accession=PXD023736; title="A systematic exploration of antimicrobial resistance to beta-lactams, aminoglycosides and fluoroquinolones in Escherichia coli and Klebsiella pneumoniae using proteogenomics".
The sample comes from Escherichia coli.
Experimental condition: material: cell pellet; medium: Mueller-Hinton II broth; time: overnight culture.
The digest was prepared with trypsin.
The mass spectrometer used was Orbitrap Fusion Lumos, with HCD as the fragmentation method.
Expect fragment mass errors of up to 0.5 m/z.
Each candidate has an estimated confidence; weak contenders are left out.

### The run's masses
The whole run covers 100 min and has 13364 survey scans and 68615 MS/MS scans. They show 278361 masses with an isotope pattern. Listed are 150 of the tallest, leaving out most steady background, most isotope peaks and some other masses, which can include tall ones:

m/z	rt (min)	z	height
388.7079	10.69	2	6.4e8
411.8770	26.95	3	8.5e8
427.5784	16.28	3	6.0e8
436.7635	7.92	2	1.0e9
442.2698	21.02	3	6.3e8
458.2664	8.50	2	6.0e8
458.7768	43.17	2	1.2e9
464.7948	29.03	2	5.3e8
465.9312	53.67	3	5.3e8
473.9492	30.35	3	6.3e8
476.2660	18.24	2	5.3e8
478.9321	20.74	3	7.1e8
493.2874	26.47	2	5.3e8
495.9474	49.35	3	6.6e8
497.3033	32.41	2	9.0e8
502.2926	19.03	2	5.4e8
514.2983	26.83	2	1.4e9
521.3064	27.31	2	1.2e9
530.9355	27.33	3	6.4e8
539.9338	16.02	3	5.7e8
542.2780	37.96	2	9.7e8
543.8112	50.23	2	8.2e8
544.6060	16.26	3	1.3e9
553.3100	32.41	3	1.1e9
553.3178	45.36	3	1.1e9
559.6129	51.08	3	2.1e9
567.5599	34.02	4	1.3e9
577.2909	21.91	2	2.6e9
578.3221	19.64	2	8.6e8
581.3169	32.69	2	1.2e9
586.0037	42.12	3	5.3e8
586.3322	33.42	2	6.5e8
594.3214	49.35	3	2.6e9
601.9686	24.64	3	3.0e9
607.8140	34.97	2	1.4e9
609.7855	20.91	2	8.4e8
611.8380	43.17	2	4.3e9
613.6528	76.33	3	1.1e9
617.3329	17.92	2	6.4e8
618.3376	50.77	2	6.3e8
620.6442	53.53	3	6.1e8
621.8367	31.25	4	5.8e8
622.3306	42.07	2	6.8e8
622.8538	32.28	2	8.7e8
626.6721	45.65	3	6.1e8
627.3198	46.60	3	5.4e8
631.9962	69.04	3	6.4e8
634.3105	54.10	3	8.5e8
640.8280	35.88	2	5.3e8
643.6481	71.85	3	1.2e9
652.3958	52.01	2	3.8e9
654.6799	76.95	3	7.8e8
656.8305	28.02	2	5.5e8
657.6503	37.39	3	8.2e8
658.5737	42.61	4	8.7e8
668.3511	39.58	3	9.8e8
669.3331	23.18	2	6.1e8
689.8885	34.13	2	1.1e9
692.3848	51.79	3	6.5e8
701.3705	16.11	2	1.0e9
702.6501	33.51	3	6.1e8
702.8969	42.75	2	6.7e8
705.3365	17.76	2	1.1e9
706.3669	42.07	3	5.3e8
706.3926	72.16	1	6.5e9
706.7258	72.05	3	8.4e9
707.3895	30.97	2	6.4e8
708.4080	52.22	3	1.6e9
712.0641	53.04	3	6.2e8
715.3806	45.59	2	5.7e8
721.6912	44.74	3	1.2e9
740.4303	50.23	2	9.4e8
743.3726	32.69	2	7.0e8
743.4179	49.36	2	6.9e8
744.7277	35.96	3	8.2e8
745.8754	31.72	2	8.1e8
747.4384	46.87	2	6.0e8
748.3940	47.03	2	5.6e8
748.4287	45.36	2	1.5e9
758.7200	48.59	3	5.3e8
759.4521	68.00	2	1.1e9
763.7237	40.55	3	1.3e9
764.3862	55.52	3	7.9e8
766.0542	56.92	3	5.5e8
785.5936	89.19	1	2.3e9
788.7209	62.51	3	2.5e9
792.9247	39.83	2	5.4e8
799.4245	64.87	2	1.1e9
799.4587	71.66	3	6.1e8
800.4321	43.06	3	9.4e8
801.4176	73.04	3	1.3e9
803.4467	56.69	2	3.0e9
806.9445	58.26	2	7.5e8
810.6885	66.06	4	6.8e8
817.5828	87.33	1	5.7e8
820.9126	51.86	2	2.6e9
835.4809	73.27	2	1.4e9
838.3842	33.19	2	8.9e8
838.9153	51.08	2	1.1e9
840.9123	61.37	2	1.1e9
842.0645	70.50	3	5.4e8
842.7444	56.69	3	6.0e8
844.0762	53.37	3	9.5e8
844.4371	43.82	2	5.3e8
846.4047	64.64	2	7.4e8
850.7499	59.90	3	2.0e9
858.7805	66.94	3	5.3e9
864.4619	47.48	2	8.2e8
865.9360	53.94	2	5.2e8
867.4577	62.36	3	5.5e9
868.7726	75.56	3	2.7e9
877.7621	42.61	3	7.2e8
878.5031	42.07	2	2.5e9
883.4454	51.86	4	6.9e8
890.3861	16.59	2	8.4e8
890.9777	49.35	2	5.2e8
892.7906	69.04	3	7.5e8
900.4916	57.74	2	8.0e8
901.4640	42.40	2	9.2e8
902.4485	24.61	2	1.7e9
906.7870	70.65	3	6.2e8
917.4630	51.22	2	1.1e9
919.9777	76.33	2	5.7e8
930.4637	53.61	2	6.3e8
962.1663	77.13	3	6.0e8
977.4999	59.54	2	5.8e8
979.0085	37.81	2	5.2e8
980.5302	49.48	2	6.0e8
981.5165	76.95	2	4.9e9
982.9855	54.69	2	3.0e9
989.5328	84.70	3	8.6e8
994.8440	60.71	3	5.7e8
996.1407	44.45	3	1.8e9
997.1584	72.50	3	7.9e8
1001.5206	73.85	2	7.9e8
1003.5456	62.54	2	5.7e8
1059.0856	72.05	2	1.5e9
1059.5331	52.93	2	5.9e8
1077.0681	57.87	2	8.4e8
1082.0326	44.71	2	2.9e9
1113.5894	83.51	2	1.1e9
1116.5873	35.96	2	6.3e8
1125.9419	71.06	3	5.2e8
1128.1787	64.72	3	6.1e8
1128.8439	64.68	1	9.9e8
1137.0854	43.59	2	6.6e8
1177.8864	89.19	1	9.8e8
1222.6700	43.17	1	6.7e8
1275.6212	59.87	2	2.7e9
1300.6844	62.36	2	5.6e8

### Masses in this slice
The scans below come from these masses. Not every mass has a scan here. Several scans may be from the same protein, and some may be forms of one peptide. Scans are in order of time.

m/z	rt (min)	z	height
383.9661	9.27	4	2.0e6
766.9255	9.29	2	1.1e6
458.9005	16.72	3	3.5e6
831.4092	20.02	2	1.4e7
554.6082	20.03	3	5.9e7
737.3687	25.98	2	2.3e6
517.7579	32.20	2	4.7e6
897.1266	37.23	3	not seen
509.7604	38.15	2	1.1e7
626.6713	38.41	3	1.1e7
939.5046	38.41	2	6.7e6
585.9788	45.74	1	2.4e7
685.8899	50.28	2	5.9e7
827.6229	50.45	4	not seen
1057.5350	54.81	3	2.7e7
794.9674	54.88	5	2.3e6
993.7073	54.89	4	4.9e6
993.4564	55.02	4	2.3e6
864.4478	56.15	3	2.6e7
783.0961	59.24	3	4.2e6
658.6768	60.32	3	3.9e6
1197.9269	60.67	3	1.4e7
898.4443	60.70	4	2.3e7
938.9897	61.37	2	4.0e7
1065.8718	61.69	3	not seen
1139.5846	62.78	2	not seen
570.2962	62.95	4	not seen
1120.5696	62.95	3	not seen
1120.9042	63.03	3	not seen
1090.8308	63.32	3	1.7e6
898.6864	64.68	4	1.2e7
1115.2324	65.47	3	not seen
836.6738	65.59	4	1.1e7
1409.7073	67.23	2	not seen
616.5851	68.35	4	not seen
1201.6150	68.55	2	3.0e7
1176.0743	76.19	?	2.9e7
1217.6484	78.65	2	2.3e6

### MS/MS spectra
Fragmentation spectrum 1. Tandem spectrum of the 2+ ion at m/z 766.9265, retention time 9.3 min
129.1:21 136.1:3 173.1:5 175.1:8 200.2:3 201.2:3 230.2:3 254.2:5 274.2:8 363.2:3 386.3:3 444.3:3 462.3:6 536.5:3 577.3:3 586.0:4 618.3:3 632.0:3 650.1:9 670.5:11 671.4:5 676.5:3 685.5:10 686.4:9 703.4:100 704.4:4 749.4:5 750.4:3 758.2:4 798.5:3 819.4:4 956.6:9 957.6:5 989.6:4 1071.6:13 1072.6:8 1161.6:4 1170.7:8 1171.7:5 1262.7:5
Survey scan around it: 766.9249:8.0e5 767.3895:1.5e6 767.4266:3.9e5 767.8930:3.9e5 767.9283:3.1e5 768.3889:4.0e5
Identified fragments: 175.1 is y1 | 274.2 is y2 | 363.2 is b3 | 386.3 is y3-NH3 | 444.3 is b4-H2O | 462.3 is b4 | 536.5 is y10²⁺ | 577.3 is b5 | 586.0 is y11²⁺ | 650.1 is y12²⁺ | 670.5 is y6 | 671.4 is y6 M+1 | 676.5 is y13-H2O²⁺ | 685.5 is y13²⁺ | 798.5 is y7 | 956.6 is y9 | 957.6 is y9 M+1 | 1071.6 is y10 | 1072.6 is y10 M+1 | 1170.7 is y11 | 1171.7 is y11 M+1
ID: YAKVDGTKPVAEVR - 0.99
From: Adenylate kinase (adk, P69442)

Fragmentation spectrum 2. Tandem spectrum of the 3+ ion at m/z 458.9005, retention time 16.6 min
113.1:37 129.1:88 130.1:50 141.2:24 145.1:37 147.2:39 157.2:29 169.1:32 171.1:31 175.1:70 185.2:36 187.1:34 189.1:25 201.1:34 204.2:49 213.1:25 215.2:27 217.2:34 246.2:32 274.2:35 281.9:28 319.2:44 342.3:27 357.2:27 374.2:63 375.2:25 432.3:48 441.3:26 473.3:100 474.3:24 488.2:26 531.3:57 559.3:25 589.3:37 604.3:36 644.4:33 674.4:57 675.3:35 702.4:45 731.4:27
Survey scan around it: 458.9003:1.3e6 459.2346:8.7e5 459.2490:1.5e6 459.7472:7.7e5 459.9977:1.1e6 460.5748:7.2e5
Identified fragments: 157.2 is y1-H2O | 175.1 is y1 | 357.2 is b3 | 374.2 is y3 | 473.3 is y4 | 474.3 is y4 M+1 | 488.2 is b4 | 559.3 is b5 | 604.3 is y5 | 674.4 is b6
ID: KVEMADPMVAQR - 0.99
From: Cys-tRNA(Pro)/Cys-tRNA(Cys) deacylase YbaK (ybaK, P0AAR3)

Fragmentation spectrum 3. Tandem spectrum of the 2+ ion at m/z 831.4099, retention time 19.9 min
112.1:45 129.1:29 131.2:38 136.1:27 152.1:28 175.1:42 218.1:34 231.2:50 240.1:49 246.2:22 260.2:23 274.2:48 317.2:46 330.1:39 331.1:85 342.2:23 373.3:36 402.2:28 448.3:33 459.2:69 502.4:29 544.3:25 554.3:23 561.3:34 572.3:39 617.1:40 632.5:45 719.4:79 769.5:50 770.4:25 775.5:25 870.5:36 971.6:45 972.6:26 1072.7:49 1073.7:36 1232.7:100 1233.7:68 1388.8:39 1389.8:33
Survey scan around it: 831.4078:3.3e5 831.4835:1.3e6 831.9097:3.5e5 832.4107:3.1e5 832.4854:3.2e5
Identified fragments: 175.1 is y1 | 246.2 is a2 | 274.2 is b2 or y2 | 331.1 is b3 | 402.2 is a4 | 448.3 is y4 | 544.3 is y5-NH3 | 561.3 is y5 | 572.3 is b5-H2O | 617.1 is y11²⁺ | 632.5 is y6 | 769.5 is y7 | 770.4 is y7 M+1 | 870.5 is y8 | 971.6 is y9 | 972.6 is y9 M+1 | 1072.7 is y10 | 1073.7 is y10 M+1 | 1232.7 is y11 | 1233.7 is y11 M+1 | 1388.8 is y13 | 1389.8 is y13 M+1
ID: IC(cam)GVC(cam)TTTHALSSVR - 0.99
From: Hydrogenase-2 large chain (hybC, P0ACE1)

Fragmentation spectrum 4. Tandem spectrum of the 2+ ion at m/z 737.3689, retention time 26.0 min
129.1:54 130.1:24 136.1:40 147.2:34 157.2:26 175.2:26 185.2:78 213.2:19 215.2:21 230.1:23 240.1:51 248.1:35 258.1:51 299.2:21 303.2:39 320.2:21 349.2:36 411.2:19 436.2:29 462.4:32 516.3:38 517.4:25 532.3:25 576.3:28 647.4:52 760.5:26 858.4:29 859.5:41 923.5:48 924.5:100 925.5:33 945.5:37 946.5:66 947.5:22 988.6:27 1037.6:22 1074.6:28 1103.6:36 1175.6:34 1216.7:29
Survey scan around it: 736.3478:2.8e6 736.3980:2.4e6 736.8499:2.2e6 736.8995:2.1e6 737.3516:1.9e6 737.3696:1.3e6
Identified fragments: 157.2 is y1-H2O | 175.2 is y1 | 230.1 is a2 | 240.1 is b2-H2O | 258.1 is b2 | 349.2 is y3 | 462.4 is y4 | 576.3 is y5 | 647.4 is y6 | 760.5 is y7 | 988.6 is y9 | 1103.6 is y10 | 1216.7 is y11
ID: EQLDNNLANISSR - 0.99
From: CDP-diacylglycerol pyrophosphatase (cdh, Q8X7A5)

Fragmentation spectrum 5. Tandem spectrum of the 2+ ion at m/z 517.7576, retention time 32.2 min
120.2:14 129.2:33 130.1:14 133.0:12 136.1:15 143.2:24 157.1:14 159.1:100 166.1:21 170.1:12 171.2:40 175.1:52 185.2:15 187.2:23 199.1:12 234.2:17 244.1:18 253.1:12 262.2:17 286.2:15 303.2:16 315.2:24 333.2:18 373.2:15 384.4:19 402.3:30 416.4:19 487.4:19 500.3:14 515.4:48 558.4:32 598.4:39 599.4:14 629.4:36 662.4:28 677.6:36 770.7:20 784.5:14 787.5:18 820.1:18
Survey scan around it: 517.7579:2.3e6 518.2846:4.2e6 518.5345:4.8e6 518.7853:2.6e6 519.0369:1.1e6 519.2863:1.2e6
Identified fragments: 157.1 is y1-H2O | 175.1 is y1 | 187.2 is b2 | 286.2 is y2-NH3 | 303.2 is y2 | 373.2 is b3 | 402.3 is y3 | 515.4 is y4 | 662.4 is y5
ID: DAWM(ox)IVQR - 0.99
From: Hydrogenase-2 large chain (hybC, P0ACE1)

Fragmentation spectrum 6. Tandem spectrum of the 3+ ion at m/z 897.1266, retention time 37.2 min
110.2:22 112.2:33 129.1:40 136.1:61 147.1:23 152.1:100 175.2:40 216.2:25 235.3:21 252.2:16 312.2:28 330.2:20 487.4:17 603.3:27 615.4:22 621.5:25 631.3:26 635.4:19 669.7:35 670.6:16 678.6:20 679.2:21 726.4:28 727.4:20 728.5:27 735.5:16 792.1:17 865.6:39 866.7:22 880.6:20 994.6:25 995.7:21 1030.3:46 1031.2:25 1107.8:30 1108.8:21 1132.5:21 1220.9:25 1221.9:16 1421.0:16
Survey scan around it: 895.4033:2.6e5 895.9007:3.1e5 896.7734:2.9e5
Identified fragments: 110.2 is imm(H) | 136.1 is imm(Y) | 152.1 is y2²⁺ | 175.2 is y1 | 216.2 is b2 | 487.4 is y4 | 615.4 is y5 | 631.3 is b5 | 635.4 is b11²⁺ | 669.7 is b12-H2O²⁺ | 679.2 is b12²⁺ | 726.4 is b13-H2O²⁺ | 728.5 is y6 | 735.5 is b13²⁺ | 792.1 is b14²⁺ | 865.6 is y7 | 866.7 is y7 M+1 | 994.6 is y8 | 1030.3 is y18²⁺ | 1107.8 is y9 | 1108.8 is y9 M+1 | 1132.5 is b10 | 1220.9 is y10 | 1221.9 is y10 M+1 | 1421.0 is y12
ID: TNYDHPSAMDHSLLLEHLQALKR - 0.99
From: Uridine kinase (udk, P0A8F6)

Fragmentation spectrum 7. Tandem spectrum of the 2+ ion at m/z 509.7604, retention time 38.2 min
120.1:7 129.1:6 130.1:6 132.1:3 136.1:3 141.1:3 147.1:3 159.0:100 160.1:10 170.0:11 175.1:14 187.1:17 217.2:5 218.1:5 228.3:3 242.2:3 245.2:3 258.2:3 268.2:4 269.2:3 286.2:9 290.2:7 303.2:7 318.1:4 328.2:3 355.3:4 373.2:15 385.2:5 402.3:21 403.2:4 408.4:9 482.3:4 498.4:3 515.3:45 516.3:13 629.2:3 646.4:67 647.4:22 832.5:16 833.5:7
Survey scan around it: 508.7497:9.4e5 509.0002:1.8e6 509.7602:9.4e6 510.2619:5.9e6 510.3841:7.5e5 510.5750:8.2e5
Compared with scan 5, this peptide measures about 15.99 Da lighter. Recurring here: that scan's b2, b3, y1, y2, y3 and y4. Moved by the same mass: scan 5's y5 to 646.4.
Identified fragments: 175.1 is y1 | 187.1 is b2 | 258.2 is y4²⁺ | 286.2 is y2-NH3 | 303.2 is y2 | 355.3 is b3-H2O | 373.2 is b3 | 385.2 is y3-NH3 | 402.3 is y3 | 403.2 is y3 M+1 | 498.4 is y4-NH3 | 515.3 is y4 | 516.3 is y4 M+1 | 646.4 is y5 | 647.4 is y5 M+1 | 832.5 is y6 | 833.5 is y6 M+1
ID: DAWMIVQR - 0.99
From: Hydrogenase-2 large chain (hybC, P0ACE1)

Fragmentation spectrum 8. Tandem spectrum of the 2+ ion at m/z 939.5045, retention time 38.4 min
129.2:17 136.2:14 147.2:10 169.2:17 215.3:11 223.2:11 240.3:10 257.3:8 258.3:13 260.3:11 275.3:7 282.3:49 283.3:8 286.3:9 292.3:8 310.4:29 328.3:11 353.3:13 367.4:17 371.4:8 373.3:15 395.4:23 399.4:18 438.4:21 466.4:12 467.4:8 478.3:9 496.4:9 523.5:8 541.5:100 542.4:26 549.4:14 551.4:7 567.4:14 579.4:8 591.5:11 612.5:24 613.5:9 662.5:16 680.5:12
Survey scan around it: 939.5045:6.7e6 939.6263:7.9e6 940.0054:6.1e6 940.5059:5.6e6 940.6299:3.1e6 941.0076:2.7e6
Identified fragments: 136.2 is imm(Y) | 147.2 is y1 | 257.3 is y2-H2O | 275.3 is y2 | 438.4 is y3 | 551.4 is y4
ID: ESTQNKLNEIVAIYQK - 0.90
From: Hydrogenase-2 large chain (hybC, P0ACE1)

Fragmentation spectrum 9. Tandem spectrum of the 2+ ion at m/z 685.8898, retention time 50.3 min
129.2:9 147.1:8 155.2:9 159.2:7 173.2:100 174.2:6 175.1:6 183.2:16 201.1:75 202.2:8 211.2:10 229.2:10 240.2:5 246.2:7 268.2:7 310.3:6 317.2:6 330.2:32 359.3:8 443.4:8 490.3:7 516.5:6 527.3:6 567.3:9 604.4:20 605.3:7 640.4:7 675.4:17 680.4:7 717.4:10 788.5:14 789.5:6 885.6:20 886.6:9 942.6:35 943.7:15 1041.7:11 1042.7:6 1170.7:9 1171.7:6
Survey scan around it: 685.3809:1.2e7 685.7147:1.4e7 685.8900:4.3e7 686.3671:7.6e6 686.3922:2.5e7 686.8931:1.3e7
Identified fragments: 129.2 is y1-H2O | 147.1 is y1 | 173.2 is a2 | 183.2 is b2-H2O | 201.1 is b2 | 229.2 is y2-NH3 | 246.2 is y2 | 330.2 is b3 | 359.3 is y3 | 443.4 is y8²⁺ | 490.3 is y4 | 604.4 is y5 | 605.3 is y5 M+1 | 675.4 is y6 | 788.5 is y7 | 789.5 is y7 M+1 | 885.6 is y8 | 886.6 is y8 M+1 | 942.6 is y9 | 943.7 is y9 M+1 | 1041.7 is y10 | 1042.7 is y10 M+1 | 1170.7 is y11 | 1171.7 is y11 M+1
ID: TVEVGPLANMLVK - 0.99
From: Hydrogenase-2 large chain (hybC, P0ACE1)

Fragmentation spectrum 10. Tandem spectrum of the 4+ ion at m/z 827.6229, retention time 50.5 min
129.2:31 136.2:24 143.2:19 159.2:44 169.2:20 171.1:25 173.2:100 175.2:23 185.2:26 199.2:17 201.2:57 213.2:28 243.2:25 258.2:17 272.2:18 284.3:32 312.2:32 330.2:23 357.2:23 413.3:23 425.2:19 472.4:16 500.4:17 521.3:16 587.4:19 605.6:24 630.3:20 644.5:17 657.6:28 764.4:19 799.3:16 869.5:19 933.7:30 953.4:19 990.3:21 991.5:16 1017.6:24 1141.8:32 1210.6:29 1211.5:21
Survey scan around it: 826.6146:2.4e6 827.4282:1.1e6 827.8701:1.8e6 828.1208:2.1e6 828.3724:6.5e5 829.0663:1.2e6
Identified fragments: 129.2 is y1-H2O | 136.2 is imm(Y) | 159.2 is imm(W) | 521.3 is y5 | 657.6 is b11²⁺ | 764.4 is y7 | 799.3 is b6-H2O or b13²⁺ | 1017.6 is b8 | 1210.6 is y11 | 1211.5 is y11 M+1
ID: HSWYKDEAPQAPWEGTTIPAYDGWSDDGK - 0.60
From: Hydrogenase-2 large chain (hybC, P0ACE1), if the peptide is right

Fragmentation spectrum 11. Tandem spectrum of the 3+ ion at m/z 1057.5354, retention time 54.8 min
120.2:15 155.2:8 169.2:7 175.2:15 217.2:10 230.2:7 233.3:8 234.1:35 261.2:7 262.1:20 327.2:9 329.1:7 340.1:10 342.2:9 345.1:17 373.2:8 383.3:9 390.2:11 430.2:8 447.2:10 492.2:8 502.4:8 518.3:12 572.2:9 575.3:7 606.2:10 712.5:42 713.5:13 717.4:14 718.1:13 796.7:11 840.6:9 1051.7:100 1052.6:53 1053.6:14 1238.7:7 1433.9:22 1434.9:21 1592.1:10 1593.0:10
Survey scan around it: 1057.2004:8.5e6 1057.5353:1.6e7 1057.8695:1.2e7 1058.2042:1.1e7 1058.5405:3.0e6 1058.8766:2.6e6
Identified fragments: 120.2 is imm(F) | 175.2 is y1 | 234.1 is a2 | 262.1 is b2 | 373.2 is y3 | 430.2 is b8²⁺ | 502.4 is y4 | 606.2 is b5 | 712.5 is y6 | 713.5 is y6 M+1 | 796.7 is y15²⁺ | 840.6 is y7 | 1051.7 is y9 | 1052.6 is y9 M+1 | 1433.9 is y13 | 1434.9 is y13 M+1 | 1592.1 is y15 | 1593.0 is y15 M+1
ID: NFNDDVGPYEQSLVGTPVADPNKPLEVVR as its M+1 isotope - 0.80; NFNDDVGPYEQSLVGTPVADPN(deam)KPLEVVR - 0.05
Either deamidation, or the instrument picked a heavier isotope.
From: Hydrogenase-2 large chain (hybC, P0ACE1)

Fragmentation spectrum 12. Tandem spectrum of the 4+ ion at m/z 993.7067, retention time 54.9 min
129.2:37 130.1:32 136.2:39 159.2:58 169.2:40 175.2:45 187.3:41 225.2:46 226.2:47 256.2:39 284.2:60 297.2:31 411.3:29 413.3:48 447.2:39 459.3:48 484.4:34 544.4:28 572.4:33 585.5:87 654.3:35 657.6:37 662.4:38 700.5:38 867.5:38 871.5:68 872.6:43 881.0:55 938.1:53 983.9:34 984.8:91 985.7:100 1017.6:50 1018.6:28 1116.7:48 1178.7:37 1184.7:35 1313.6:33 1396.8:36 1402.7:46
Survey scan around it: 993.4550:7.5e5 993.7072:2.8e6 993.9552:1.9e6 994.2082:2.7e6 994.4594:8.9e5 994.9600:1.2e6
Identified fragments: 129.2 is y1-H2O | 136.2 is imm(Y) | 159.2 is imm(W) | 225.2 is b2 | 411.3 is b3 | 657.6 is b11²⁺ | 867.5 is y7 | 1017.6 is b8 | 1018.6 is b8 M+1 | 1184.7 is y10 | 1313.6 is b11
ID: HSWYKDEAPQAPWEGTTIPAYDGWSDDGKYSWVK as its M+1 isotope - 0.60
From: Hydrogenase-2 large chain (hybC, P0ACE1), if the peptide is right

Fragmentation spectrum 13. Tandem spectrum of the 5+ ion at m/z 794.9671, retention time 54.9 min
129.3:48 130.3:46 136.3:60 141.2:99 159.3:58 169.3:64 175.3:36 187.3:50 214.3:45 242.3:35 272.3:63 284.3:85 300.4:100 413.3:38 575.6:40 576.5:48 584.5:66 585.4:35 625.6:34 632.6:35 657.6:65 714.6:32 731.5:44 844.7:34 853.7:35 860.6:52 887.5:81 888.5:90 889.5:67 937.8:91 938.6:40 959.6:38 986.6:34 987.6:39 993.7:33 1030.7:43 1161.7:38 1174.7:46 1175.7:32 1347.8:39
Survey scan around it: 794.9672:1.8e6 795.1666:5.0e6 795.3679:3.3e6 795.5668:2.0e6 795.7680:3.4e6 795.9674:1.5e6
Identified fragments: 136.3 is imm(Y) | 159.3 is imm(W) | 657.6 is b11²⁺
ID: HSWYKDEAPQAPWEGTTIPAYDGWSDDGKYSWVK - 0.60
From: Hydrogenase-2 large chain (hybC, P0ACE1), if the peptide is right

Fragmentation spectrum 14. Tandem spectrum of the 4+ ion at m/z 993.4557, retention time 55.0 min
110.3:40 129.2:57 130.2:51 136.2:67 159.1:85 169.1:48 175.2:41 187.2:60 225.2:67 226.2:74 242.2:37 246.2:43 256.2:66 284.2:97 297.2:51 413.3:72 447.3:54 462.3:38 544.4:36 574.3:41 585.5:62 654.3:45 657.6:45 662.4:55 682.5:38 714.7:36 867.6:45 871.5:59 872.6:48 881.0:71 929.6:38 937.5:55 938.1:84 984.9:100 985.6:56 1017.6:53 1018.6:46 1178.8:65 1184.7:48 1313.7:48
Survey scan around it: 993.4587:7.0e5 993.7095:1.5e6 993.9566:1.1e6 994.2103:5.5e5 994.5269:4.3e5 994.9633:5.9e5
Identified fragments: 110.3 is imm(H) | 129.2 is y1-H2O | 136.2 is imm(Y) | 159.1 is imm(W) | 225.2 is b2 | 246.2 is y2 | 574.3 is b4 | 657.6 is b11²⁺ | 682.5 is y5 | 714.7 is y12²⁺ | 867.6 is y7 | 1017.6 is b8 | 1184.7 is y10 | 1313.7 is b11
ID: HSWYKDEAPQAPWEGTTIPAYDGWSDDGKYSWVK - 0.90
From: Hydrogenase-2 large chain (hybC, P0ACE1)

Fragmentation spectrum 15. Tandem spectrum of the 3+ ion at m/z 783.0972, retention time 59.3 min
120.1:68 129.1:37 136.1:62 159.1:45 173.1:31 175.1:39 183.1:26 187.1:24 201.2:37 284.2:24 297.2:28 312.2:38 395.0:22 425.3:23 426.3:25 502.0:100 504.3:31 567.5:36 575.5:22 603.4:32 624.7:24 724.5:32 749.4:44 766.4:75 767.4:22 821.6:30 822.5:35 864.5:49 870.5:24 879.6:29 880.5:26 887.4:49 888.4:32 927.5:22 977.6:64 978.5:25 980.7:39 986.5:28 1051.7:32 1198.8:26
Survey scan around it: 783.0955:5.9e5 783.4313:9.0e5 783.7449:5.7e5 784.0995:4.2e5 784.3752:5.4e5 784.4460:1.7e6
Identified fragments: 120.1 is imm(F) | 136.1 is imm(Y) | 175.1 is y1 | 183.1 is a2 | 284.2 is a3 | 312.2 is b3 | 425.3 is b4 | 504.3 is y5 | 575.5 is b11²⁺ | 603.4 is y6 | 724.5 is b7 | 749.4 is y7-NH3 | 766.4 is y7 | 767.4 is y7 M+1 | 821.6 is b8 | 879.6 is y8 | 980.7 is y9 | 1051.7 is y10 | 1198.8 is y11
ID: LPTIIDAPAQEFATIYVSGGKR - 0.99
From: Cys-tRNA(Pro)/Cys-tRNA(Cys) deacylase YbaK (ybaK, P0AAR3)

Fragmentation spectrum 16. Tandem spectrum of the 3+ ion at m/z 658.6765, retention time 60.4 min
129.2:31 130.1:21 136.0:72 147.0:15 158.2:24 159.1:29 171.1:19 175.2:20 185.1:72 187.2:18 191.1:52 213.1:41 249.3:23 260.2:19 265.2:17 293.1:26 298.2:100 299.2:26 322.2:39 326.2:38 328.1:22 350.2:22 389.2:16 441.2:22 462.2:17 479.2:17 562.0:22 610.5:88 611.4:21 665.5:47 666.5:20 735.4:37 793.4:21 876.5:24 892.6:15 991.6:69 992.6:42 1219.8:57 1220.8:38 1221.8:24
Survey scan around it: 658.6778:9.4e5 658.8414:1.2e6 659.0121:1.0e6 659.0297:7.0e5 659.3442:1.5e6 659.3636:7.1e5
Identified fragments: 136.0 is imm(Y) | 158.2 is y1-NH3 | 159.1 is imm(W) | 175.2 is y1 | 322.2 is a2 | 350.2 is b2 | 479.2 is b3 | 562.0 is y9²⁺ | 610.5 is y10²⁺ | 665.5 is y5 | 666.5 is y5 M+1 | 793.4 is y6 | 892.6 is y7 | 1219.8 is y10 | 1220.8 is y10 M+1
ID: YWEYIPTEVKPFFVR - 0.99
From: Trifunctional NAD biosynthesis/regulator protein NadR (nadR, P27278)

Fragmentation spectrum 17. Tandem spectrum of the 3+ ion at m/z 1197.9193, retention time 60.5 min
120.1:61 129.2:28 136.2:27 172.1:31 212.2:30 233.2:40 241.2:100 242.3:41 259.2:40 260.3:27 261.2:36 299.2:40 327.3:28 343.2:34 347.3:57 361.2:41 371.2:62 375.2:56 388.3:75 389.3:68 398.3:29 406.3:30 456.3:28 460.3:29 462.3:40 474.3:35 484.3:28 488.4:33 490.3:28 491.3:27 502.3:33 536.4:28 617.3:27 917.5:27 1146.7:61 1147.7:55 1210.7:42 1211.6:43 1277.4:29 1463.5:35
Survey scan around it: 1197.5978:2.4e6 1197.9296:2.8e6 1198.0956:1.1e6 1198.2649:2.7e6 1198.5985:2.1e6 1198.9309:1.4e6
Identified fragments: 120.1 is imm(F) | 129.2 is y1-H2O | 136.2 is imm(Y) | 172.1 is b2 | 259.2 is b3 | 406.3 is b4 | 536.4 is y4 | 1463.5 is y26²⁺ or b27²⁺
ID: NGSFLFPGGYIENADLSSYRPITSHSDEYLIK as its M+1 isotope - 0.30
From: Hydrogenase-2 large chain (hybC, P0ACE1), if the peptide is right

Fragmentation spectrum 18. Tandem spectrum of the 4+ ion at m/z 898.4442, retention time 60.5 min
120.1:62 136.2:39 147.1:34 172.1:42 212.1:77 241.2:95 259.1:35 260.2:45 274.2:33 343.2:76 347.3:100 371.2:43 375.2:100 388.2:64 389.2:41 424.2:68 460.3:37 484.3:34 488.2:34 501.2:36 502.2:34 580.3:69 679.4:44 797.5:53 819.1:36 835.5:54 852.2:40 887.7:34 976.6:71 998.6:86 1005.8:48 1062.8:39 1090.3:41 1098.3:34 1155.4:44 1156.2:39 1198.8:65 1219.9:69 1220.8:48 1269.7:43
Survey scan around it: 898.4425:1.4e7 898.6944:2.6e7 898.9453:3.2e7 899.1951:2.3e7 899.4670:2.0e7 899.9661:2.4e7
Identified fragments: 120.1 is imm(F) | 136.2 is imm(Y) | 147.1 is y1 | 172.1 is b2 | 259.1 is b3 | 260.2 is y2 | 1062.8 is y18²⁺ or y28³⁺ | 1098.3 is y19²⁺ | 1155.4 is y20²⁺ | 1219.9 is y21²⁺
ID: NGSFLFPGGYIENADLSSYRPITSHSDEYLIK - 0.90
From: Hydrogenase-2 large chain (hybC, P0ACE1)

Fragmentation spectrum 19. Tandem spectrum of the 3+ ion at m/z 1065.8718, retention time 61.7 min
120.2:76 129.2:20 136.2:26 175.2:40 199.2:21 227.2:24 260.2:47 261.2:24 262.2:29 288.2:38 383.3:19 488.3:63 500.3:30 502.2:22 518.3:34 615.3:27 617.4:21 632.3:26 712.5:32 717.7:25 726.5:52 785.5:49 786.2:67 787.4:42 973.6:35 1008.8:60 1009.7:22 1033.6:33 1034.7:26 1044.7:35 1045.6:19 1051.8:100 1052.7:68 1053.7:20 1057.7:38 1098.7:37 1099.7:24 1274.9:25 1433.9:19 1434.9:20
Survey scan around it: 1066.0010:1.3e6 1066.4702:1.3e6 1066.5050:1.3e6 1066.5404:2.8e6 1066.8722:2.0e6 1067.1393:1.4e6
Identified fragments: 120.2 is imm(F) | 136.2 is imm(Y) | 175.2 is y1 | 260.2 is a2 | 288.2 is b2 | 500.3 is b4-NH3 | 502.2 is y4 | 615.3 is b5-NH3 | 632.3 is b5 | 712.5 is y6 | 717.7 is y13²⁺ | 1051.8 is y9 | 1052.7 is y9 M+1 | 1433.9 is y13 | 1434.9 is y13 M+1
ID: (+26)-NFNDDVGPYEQSLVGTPVADPNKPLEVVR - 0.35
From: Hydrogenase-2 large chain (hybC, P0ACE1), if the peptide is right

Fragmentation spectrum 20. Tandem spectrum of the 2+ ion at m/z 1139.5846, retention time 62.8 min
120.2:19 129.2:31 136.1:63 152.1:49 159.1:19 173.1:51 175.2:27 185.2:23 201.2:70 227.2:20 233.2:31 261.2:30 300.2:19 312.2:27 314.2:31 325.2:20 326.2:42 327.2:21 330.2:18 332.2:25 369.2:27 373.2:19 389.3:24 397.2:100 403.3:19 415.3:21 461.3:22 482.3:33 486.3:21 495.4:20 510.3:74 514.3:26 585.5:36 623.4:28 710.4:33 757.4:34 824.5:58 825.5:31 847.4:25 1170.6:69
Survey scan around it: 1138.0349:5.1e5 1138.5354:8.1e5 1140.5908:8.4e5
Identified fragments: 120.2 is imm(F) | 129.2 is y1-H2O | 173.1 is a2 | 201.2 is b2 | 314.2 is b3 | 461.3 is b4 | 514.3 is b5-H2O | 824.5 is y7 | 825.5 is y7 M+1
ID: TVLFAALTGSLENHPDGFNFK - 0.60
From: Inhibitor of vertebrate lysozyme (ivy, P0AD60), if the peptide is right

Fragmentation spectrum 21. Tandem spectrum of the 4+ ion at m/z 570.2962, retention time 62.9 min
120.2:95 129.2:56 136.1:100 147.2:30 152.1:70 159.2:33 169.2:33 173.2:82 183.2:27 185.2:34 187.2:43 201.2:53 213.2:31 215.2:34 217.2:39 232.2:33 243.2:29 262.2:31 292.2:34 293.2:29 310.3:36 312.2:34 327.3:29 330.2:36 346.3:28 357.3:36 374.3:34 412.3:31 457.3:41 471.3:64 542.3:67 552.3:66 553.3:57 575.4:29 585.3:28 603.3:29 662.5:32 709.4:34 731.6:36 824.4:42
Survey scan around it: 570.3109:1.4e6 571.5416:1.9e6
Identified fragments: 120.2 is imm(F) | 129.2 is y1-H2O | 147.2 is y1 | 173.2 is a2 | 183.2 is b2-H2O | 201.2 is b2 | 575.4 is a6 | 585.3 is b6-H2O | 603.3 is b6 | 731.6 is y13²⁺ | 824.4 is y7
ID: TVLFAALTGSLENHPDGFNFK - 0.90
From: Inhibitor of vertebrate lysozyme (ivy, P0AD60)

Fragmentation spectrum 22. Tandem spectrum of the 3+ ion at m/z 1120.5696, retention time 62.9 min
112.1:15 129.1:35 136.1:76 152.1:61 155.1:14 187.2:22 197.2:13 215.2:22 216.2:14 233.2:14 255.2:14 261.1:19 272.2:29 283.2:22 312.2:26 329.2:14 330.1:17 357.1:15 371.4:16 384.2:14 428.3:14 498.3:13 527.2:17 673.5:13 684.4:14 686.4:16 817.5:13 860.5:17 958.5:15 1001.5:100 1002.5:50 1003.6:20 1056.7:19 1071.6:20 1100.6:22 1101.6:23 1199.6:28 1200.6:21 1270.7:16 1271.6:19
Identified fragments: 136.1 is imm(Y) | 272.2 is y2 | 312.2 is y3-NH3 | 329.2 is y3 | 357.1 is b6²⁺ | 498.3 is a5 | 684.4 is a6 | 686.4 is b12²⁺ | 817.5 is y7 | 958.5 is b8 | 1001.5 is y9 | 1002.5 is y9 M+1 | 1071.6 is b9 | 1100.6 is y10 | 1101.6 is y29³⁺ | 1199.6 is y11 or b10 | 1270.7 is y12
ID: GMLSHWM(ox)VIKDGIISNYQAVVPSTWNSGPR - 0.75; GM(ox)LSHWMVIKDGIISNYQAVVPSTWNSGPR - 0.15
The site of the modification is ambiguous.
From: Hydrogenase-2 large chain (hybC, P0ACE1)

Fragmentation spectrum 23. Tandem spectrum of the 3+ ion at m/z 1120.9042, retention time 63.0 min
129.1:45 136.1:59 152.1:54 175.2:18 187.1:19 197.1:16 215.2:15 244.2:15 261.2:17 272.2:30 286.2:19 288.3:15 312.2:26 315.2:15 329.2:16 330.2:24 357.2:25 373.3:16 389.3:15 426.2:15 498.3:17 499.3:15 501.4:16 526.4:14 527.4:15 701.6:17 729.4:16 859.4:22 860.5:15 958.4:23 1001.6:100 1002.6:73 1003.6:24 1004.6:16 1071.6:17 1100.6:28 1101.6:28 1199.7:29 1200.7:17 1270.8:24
Identified fragments: 136.1 is imm(Y) | 175.2 is y1 | 272.2 is y2 | 312.2 is y3-NH3 | 329.2 is y3 | 389.3 is b4 | 498.3 is a5 | 501.4 is y9²⁺ | 526.4 is b5 | 859.4 is b7 | 860.5 is b7 M+1 | 958.4 is b8 | 1001.6 is y9 | 1002.6 is y9 M+1 | 1071.6 is b9 | 1100.6 is y10 | 1199.7 is y11 or b10 | 1270.8 is y12
ID: GMLSHWM(ox)VIKDGIISNYQAVVPSTWNSGPR as its M+1 isotope - 0.80
From: Hydrogenase-2 large chain (hybC, P0ACE1), if the peptide is right

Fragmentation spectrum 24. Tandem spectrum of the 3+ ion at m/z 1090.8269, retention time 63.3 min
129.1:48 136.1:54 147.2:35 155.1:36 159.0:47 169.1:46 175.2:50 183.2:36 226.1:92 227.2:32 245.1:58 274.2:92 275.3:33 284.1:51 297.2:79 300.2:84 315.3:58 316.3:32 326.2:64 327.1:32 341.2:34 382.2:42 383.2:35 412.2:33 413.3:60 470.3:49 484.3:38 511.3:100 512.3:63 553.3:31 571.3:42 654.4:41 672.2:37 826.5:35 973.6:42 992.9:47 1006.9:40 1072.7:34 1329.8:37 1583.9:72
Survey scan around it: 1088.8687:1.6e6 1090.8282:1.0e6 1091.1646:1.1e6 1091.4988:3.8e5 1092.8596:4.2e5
Identified fragments: 129.1 is y1-H2O | 136.1 is imm(Y) | 147.2 is y1 | 159.0 is imm(W) | 245.1 is b2 | 413.3 is b4 | 1329.8 is y23²⁺
ID: DEAPQAPWEGTTIPAYDGWSDDGKYSWVK as its M+1 isotope - 0.55; DEAPQ(deam)APWEGTTIPAYDGWSDDGKYSWVK - 0.05
Either deamidation, or the instrument picked a heavier isotope.
From: Hydrogenase-2 large chain (hybC, P0ACE1), if the peptide is right

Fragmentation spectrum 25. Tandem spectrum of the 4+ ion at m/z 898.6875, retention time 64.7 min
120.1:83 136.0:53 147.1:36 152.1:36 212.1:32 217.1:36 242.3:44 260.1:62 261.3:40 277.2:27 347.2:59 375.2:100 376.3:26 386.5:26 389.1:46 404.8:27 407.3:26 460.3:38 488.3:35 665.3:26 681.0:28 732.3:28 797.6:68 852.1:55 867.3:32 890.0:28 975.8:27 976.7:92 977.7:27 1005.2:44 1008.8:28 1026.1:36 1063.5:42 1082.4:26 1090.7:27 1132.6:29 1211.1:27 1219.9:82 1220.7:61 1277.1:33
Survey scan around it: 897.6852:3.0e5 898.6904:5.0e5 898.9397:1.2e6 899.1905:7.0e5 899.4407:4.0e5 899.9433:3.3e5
Identified fragments: 120.1 is imm(F) | 136.0 is imm(Y) | 147.1 is y1 | 260.1 is y2 or b3 | 389.1 is b4-H2O | 407.3 is b4 | 665.3 is y5 | 867.3 is y7 | 975.8 is y26³⁺ | 976.7 is b27³⁺ | 1005.2 is y17²⁺ | 1219.9 is y21²⁺
ID: N(deam)GSFLFPGGYIENADLSSYRPITSHSDEYLIK - 0.35
From: Hydrogenase-2 large chain (hybC, P0ACE1), if the peptide is right

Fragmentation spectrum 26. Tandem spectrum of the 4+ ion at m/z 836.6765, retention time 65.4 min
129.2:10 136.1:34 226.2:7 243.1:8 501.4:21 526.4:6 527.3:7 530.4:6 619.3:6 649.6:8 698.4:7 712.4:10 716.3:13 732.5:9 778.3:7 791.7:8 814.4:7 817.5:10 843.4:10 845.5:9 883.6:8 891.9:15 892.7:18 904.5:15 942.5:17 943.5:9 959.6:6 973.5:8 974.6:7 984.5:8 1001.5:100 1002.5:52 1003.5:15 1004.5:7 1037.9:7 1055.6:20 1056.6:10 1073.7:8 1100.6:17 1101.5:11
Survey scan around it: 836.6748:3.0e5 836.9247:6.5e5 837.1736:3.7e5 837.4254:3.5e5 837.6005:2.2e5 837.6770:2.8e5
Identified fragments: 136.1 is imm(Y) | 501.4 is y9²⁺ | 526.4 is b5 | 530.4 is y5 | 649.6 is b17³⁺ or b11²⁺ | 698.4 is y6-H2O | 712.4 is b6 | 716.3 is y6 | 791.7 is b14²⁺ | 817.5 is y7 | 843.4 is b7 | 891.9 is b16²⁺ | 904.5 is y8 | 942.5 is b8 | 943.5 is b8 M+1 | 973.5 is b17²⁺ | 984.5 is y9-NH3 | 1001.5 is y9 | 1002.5 is y9 M+1 | 1037.9 is b18²⁺ | 1055.6 is b9 | 1056.6 is b9 M+1 | 1100.6 is y10 | 1101.5 is y10 M+1
ID: GMLSHWMVIKDGIISNYQAVVPSTWNSGPR - 0.99
From: Hydrogenase-2 large chain (hybC, P0ACE1)

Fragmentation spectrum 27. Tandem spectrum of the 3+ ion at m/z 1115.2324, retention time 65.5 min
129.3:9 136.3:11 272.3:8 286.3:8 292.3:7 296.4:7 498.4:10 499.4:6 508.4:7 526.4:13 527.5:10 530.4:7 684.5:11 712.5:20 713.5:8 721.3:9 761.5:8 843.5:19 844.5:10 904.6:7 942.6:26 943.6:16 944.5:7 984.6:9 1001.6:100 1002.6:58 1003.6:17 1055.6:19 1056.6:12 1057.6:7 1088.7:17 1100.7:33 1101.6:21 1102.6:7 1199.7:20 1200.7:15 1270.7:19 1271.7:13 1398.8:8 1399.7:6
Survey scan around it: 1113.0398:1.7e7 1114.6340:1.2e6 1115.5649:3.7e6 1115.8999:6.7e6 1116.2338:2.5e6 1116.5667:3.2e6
The same neutral mass as scan 26, at another charge and at about the same time. Recurring here: scan 26's b6, b7, b8, b9, y5, y8, y9 and y10.
Identified fragments: 136.3 is imm(Y) | 272.3 is y2 | 498.4 is a5 | 508.4 is b5-H2O | 526.4 is b5 | 530.4 is y5 | 684.5 is a6 | 712.5 is b6 | 713.5 is b6 M+1 | 843.5 is b7 | 844.5 is b7 M+1 | 904.6 is y8 | 942.6 is b8 | 943.6 is b8 M+1 | 984.6 is y9-NH3 | 1001.6 is y9 | 1002.6 is y9 M+1 | 1055.6 is b9 | 1056.6 is b9 M+1 | 1100.7 is y10 | 1101.6 is y10 M+1 | 1199.7 is y11 | 1200.7 is y11 M+1 | 1270.7 is y12 | 1271.7 is y12 M+1 | 1398.8 is y13 | 1399.7 is y13 M+1
ID: GMLSHWMVIKDGIISNYQAVVPSTWNSGPR - 0.90
From: Hydrogenase-2 large chain (hybC, P0ACE1)

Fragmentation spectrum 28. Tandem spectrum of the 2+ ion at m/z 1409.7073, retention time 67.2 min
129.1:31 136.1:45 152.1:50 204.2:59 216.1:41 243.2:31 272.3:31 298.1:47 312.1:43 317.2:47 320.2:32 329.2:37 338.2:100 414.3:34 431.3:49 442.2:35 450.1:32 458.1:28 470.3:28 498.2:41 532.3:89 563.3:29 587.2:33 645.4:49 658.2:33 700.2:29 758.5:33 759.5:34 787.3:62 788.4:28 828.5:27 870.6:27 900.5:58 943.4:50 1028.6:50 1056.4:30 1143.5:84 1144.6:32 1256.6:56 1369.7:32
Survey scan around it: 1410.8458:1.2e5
Identified fragments: 129.1 is y1-H2O | 136.1 is imm(Y) | 204.2 is y2 | 317.2 is y3 | 320.2 is b3-H2O | 338.2 is b3 | 431.3 is y4 | 470.3 is a4 | 498.2 is b4 | 532.3 is y5 | 645.4 is y6 | 658.2 is b5 | 758.5 is y7 | 787.3 is b6 | 788.4 is b6 M+1 | 870.6 is b14²⁺ | 900.5 is b7 | 1028.6 is b8 | 1143.5 is b9 | 1144.6 is b9 M+1 | 1256.6 is b10 | 1369.7 is b11
ID: TVHC(cam)C(cam)ELQDILQNQYSALITNIGK - 0.90
From: Hydrogenase-2 large chain (hybC, P0ACE1)

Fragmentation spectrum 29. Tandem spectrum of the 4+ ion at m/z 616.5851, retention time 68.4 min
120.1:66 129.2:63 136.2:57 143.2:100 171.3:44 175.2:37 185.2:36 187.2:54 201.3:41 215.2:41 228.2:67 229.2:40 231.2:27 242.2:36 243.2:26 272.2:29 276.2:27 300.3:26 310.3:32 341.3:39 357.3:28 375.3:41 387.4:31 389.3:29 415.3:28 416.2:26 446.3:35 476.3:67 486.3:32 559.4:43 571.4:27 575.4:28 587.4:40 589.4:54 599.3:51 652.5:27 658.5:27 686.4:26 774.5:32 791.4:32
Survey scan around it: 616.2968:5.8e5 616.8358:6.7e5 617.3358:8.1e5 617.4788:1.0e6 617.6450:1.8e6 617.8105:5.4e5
Identified fragments: no assignments
ID: unknown

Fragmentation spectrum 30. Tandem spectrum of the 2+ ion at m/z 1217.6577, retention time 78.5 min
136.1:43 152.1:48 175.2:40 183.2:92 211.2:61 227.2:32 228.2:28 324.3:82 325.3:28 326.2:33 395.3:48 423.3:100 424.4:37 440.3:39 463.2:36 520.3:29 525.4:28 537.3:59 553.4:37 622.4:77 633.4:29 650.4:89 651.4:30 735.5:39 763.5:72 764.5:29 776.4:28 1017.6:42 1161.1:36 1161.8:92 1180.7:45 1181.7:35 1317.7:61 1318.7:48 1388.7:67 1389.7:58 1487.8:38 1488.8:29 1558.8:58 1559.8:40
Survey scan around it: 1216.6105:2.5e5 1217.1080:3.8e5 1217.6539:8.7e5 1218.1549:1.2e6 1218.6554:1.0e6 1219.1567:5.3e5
Identified fragments: 136.1 is imm(Y) | 175.2 is y1 | 183.2 is a2 | 211.2 is b2 | 463.2 is y3 | 622.4 is a6 | 633.4 is b6-NH3 | 650.4 is b6 | 651.4 is b6 M+1 | 735.5 is a7 or y12-H2O²⁺ | 763.5 is b7 | 764.5 is b7 M+1 | 776.4 is y6 | 1017.6 is y8 | 1161.1 is y20²⁺ | 1180.7 is y9 | 1181.7 is y9 M+1 | 1317.7 is y10 | 1318.7 is y10 M+1 | 1388.7 is y11 | 1389.7 is y11 M+1 | 1487.8 is y12 | 1488.8 is y12 M+1 | 1558.8 is y13 | 1559.8 is y13 M+1
ID: LPPEVNLIAVAHYLQALEC(cam)QR - 0.90
From: Hydrogenase-2 large chain (hybC, P0ACE1)

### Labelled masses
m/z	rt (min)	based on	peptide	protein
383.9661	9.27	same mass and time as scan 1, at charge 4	YAKVDGTKPVAEVR	adk
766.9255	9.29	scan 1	YAKVDGTKPVAEVR	adk
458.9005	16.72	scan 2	KVEMADPMVAQR	ybaK
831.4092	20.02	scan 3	IC(cam)GVC(cam)TTTHALSSVR	hybC
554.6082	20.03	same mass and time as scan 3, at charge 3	IC(cam)GVC(cam)TTTHALSSVR	hybC
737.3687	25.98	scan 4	EQLDNNLANISSR	cdh
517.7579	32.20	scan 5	DAWM(ox)IVQR	hybC
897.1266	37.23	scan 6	TNYDHPSAMDHSLLLEHLQALKR	udk
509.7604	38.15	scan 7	DAWMIVQR	hybC
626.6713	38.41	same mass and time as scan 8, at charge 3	ESTQNKLNEIVAIYQK	hybC
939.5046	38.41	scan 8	ESTQNKLNEIVAIYQK	hybC
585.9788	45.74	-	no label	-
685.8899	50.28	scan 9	TVEVGPLANMLVK	hybC
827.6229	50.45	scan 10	HSWYKDEAPQAPWEGTTIPAYDGWSDDGK (uncertain)	hybC, if the peptide is right
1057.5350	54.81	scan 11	NFNDDVGPYEQSLVGTPVADPNKPLEVVR as its M+1 isotope (uncertain)	hybC
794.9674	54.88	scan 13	HSWYKDEAPQAPWEGTTIPAYDGWSDDGKYSWVK (uncertain)	hybC, if the peptide is right
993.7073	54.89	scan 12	HSWYKDEAPQAPWEGTTIPAYDGWSDDGKYSWVK as its M+1 isotope (uncertain)	hybC, if the peptide is right
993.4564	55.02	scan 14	HSWYKDEAPQAPWEGTTIPAYDGWSDDGKYSWVK	hybC
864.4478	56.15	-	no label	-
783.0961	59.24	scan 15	LPTIIDAPAQEFATIYVSGGKR	ybaK
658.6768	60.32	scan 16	YWEYIPTEVKPFFVR	nadR
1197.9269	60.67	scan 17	NGSFLFPGGYIENADLSSYRPITSHSDEYLIK as its M+1 isotope (only a guess)	hybC, if the peptide is right
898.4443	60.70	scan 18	NGSFLFPGGYIENADLSSYRPITSHSDEYLIK	hybC
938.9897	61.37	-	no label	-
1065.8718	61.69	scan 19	(+26)-NFNDDVGPYEQSLVGTPVADPNKPLEVVR (only a guess)	hybC, if the peptide is right
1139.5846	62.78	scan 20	TVLFAALTGSLENHPDGFNFK (uncertain)	ivy, if the peptide is right
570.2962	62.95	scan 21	TVLFAALTGSLENHPDGFNFK	ivy
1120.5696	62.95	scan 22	GMLSHWM(ox)VIKDGIISNYQAVVPSTWNSGPR (site uncertain)	hybC
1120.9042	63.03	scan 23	GMLSHWM(ox)VIKDGIISNYQAVVPSTWNSGPR as its M+1 isotope (uncertain)	hybC, if the peptide is right
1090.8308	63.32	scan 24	DEAPQAPWEGTTIPAYDGWSDDGKYSWVK as its M+1 isotope (uncertain)	hybC, if the peptide is right
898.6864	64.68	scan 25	N(deam)GSFLFPGGYIENADLSSYRPITSHSDEYLIK (only a guess)	hybC, if the peptide is right
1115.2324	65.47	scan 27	GMLSHWMVIKDGIISNYQAVVPSTWNSGPR	hybC
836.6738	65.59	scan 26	GMLSHWMVIKDGIISNYQAVVPSTWNSGPR	hybC
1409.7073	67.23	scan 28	TVHC(cam)C(cam)ELQDILQNQYSALITNIGK	hybC
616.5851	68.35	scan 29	no label	-
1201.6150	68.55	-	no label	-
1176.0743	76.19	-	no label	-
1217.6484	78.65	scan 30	LPPEVNLIAVAHYLQALEC(cam)QR	hybC

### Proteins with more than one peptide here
- Scans 2 and 15: 2 peptides of Cys-tRNA(Pro)/Cys-tRNA(Cys) deacylase YbaK (ybaK, P0AAR3). These scans cover residues 83-94 and 112-133 of its 159 residues.
- Scans 3, 5, 7, 8, 9, 11, 14, 18, 22, 26, 27, 28 and 30: 10 peptides of Hydrogenase-2 large chain (hybC, P0ACE1). These scans cover residues 52-74, 179-199, 294-325, 333-366, 374-386, 392-407, 429-452 and 480-538 of its 567 residues. Scans 10, 12, 13, 17, 19, 23, 24 and 25 may belong here too.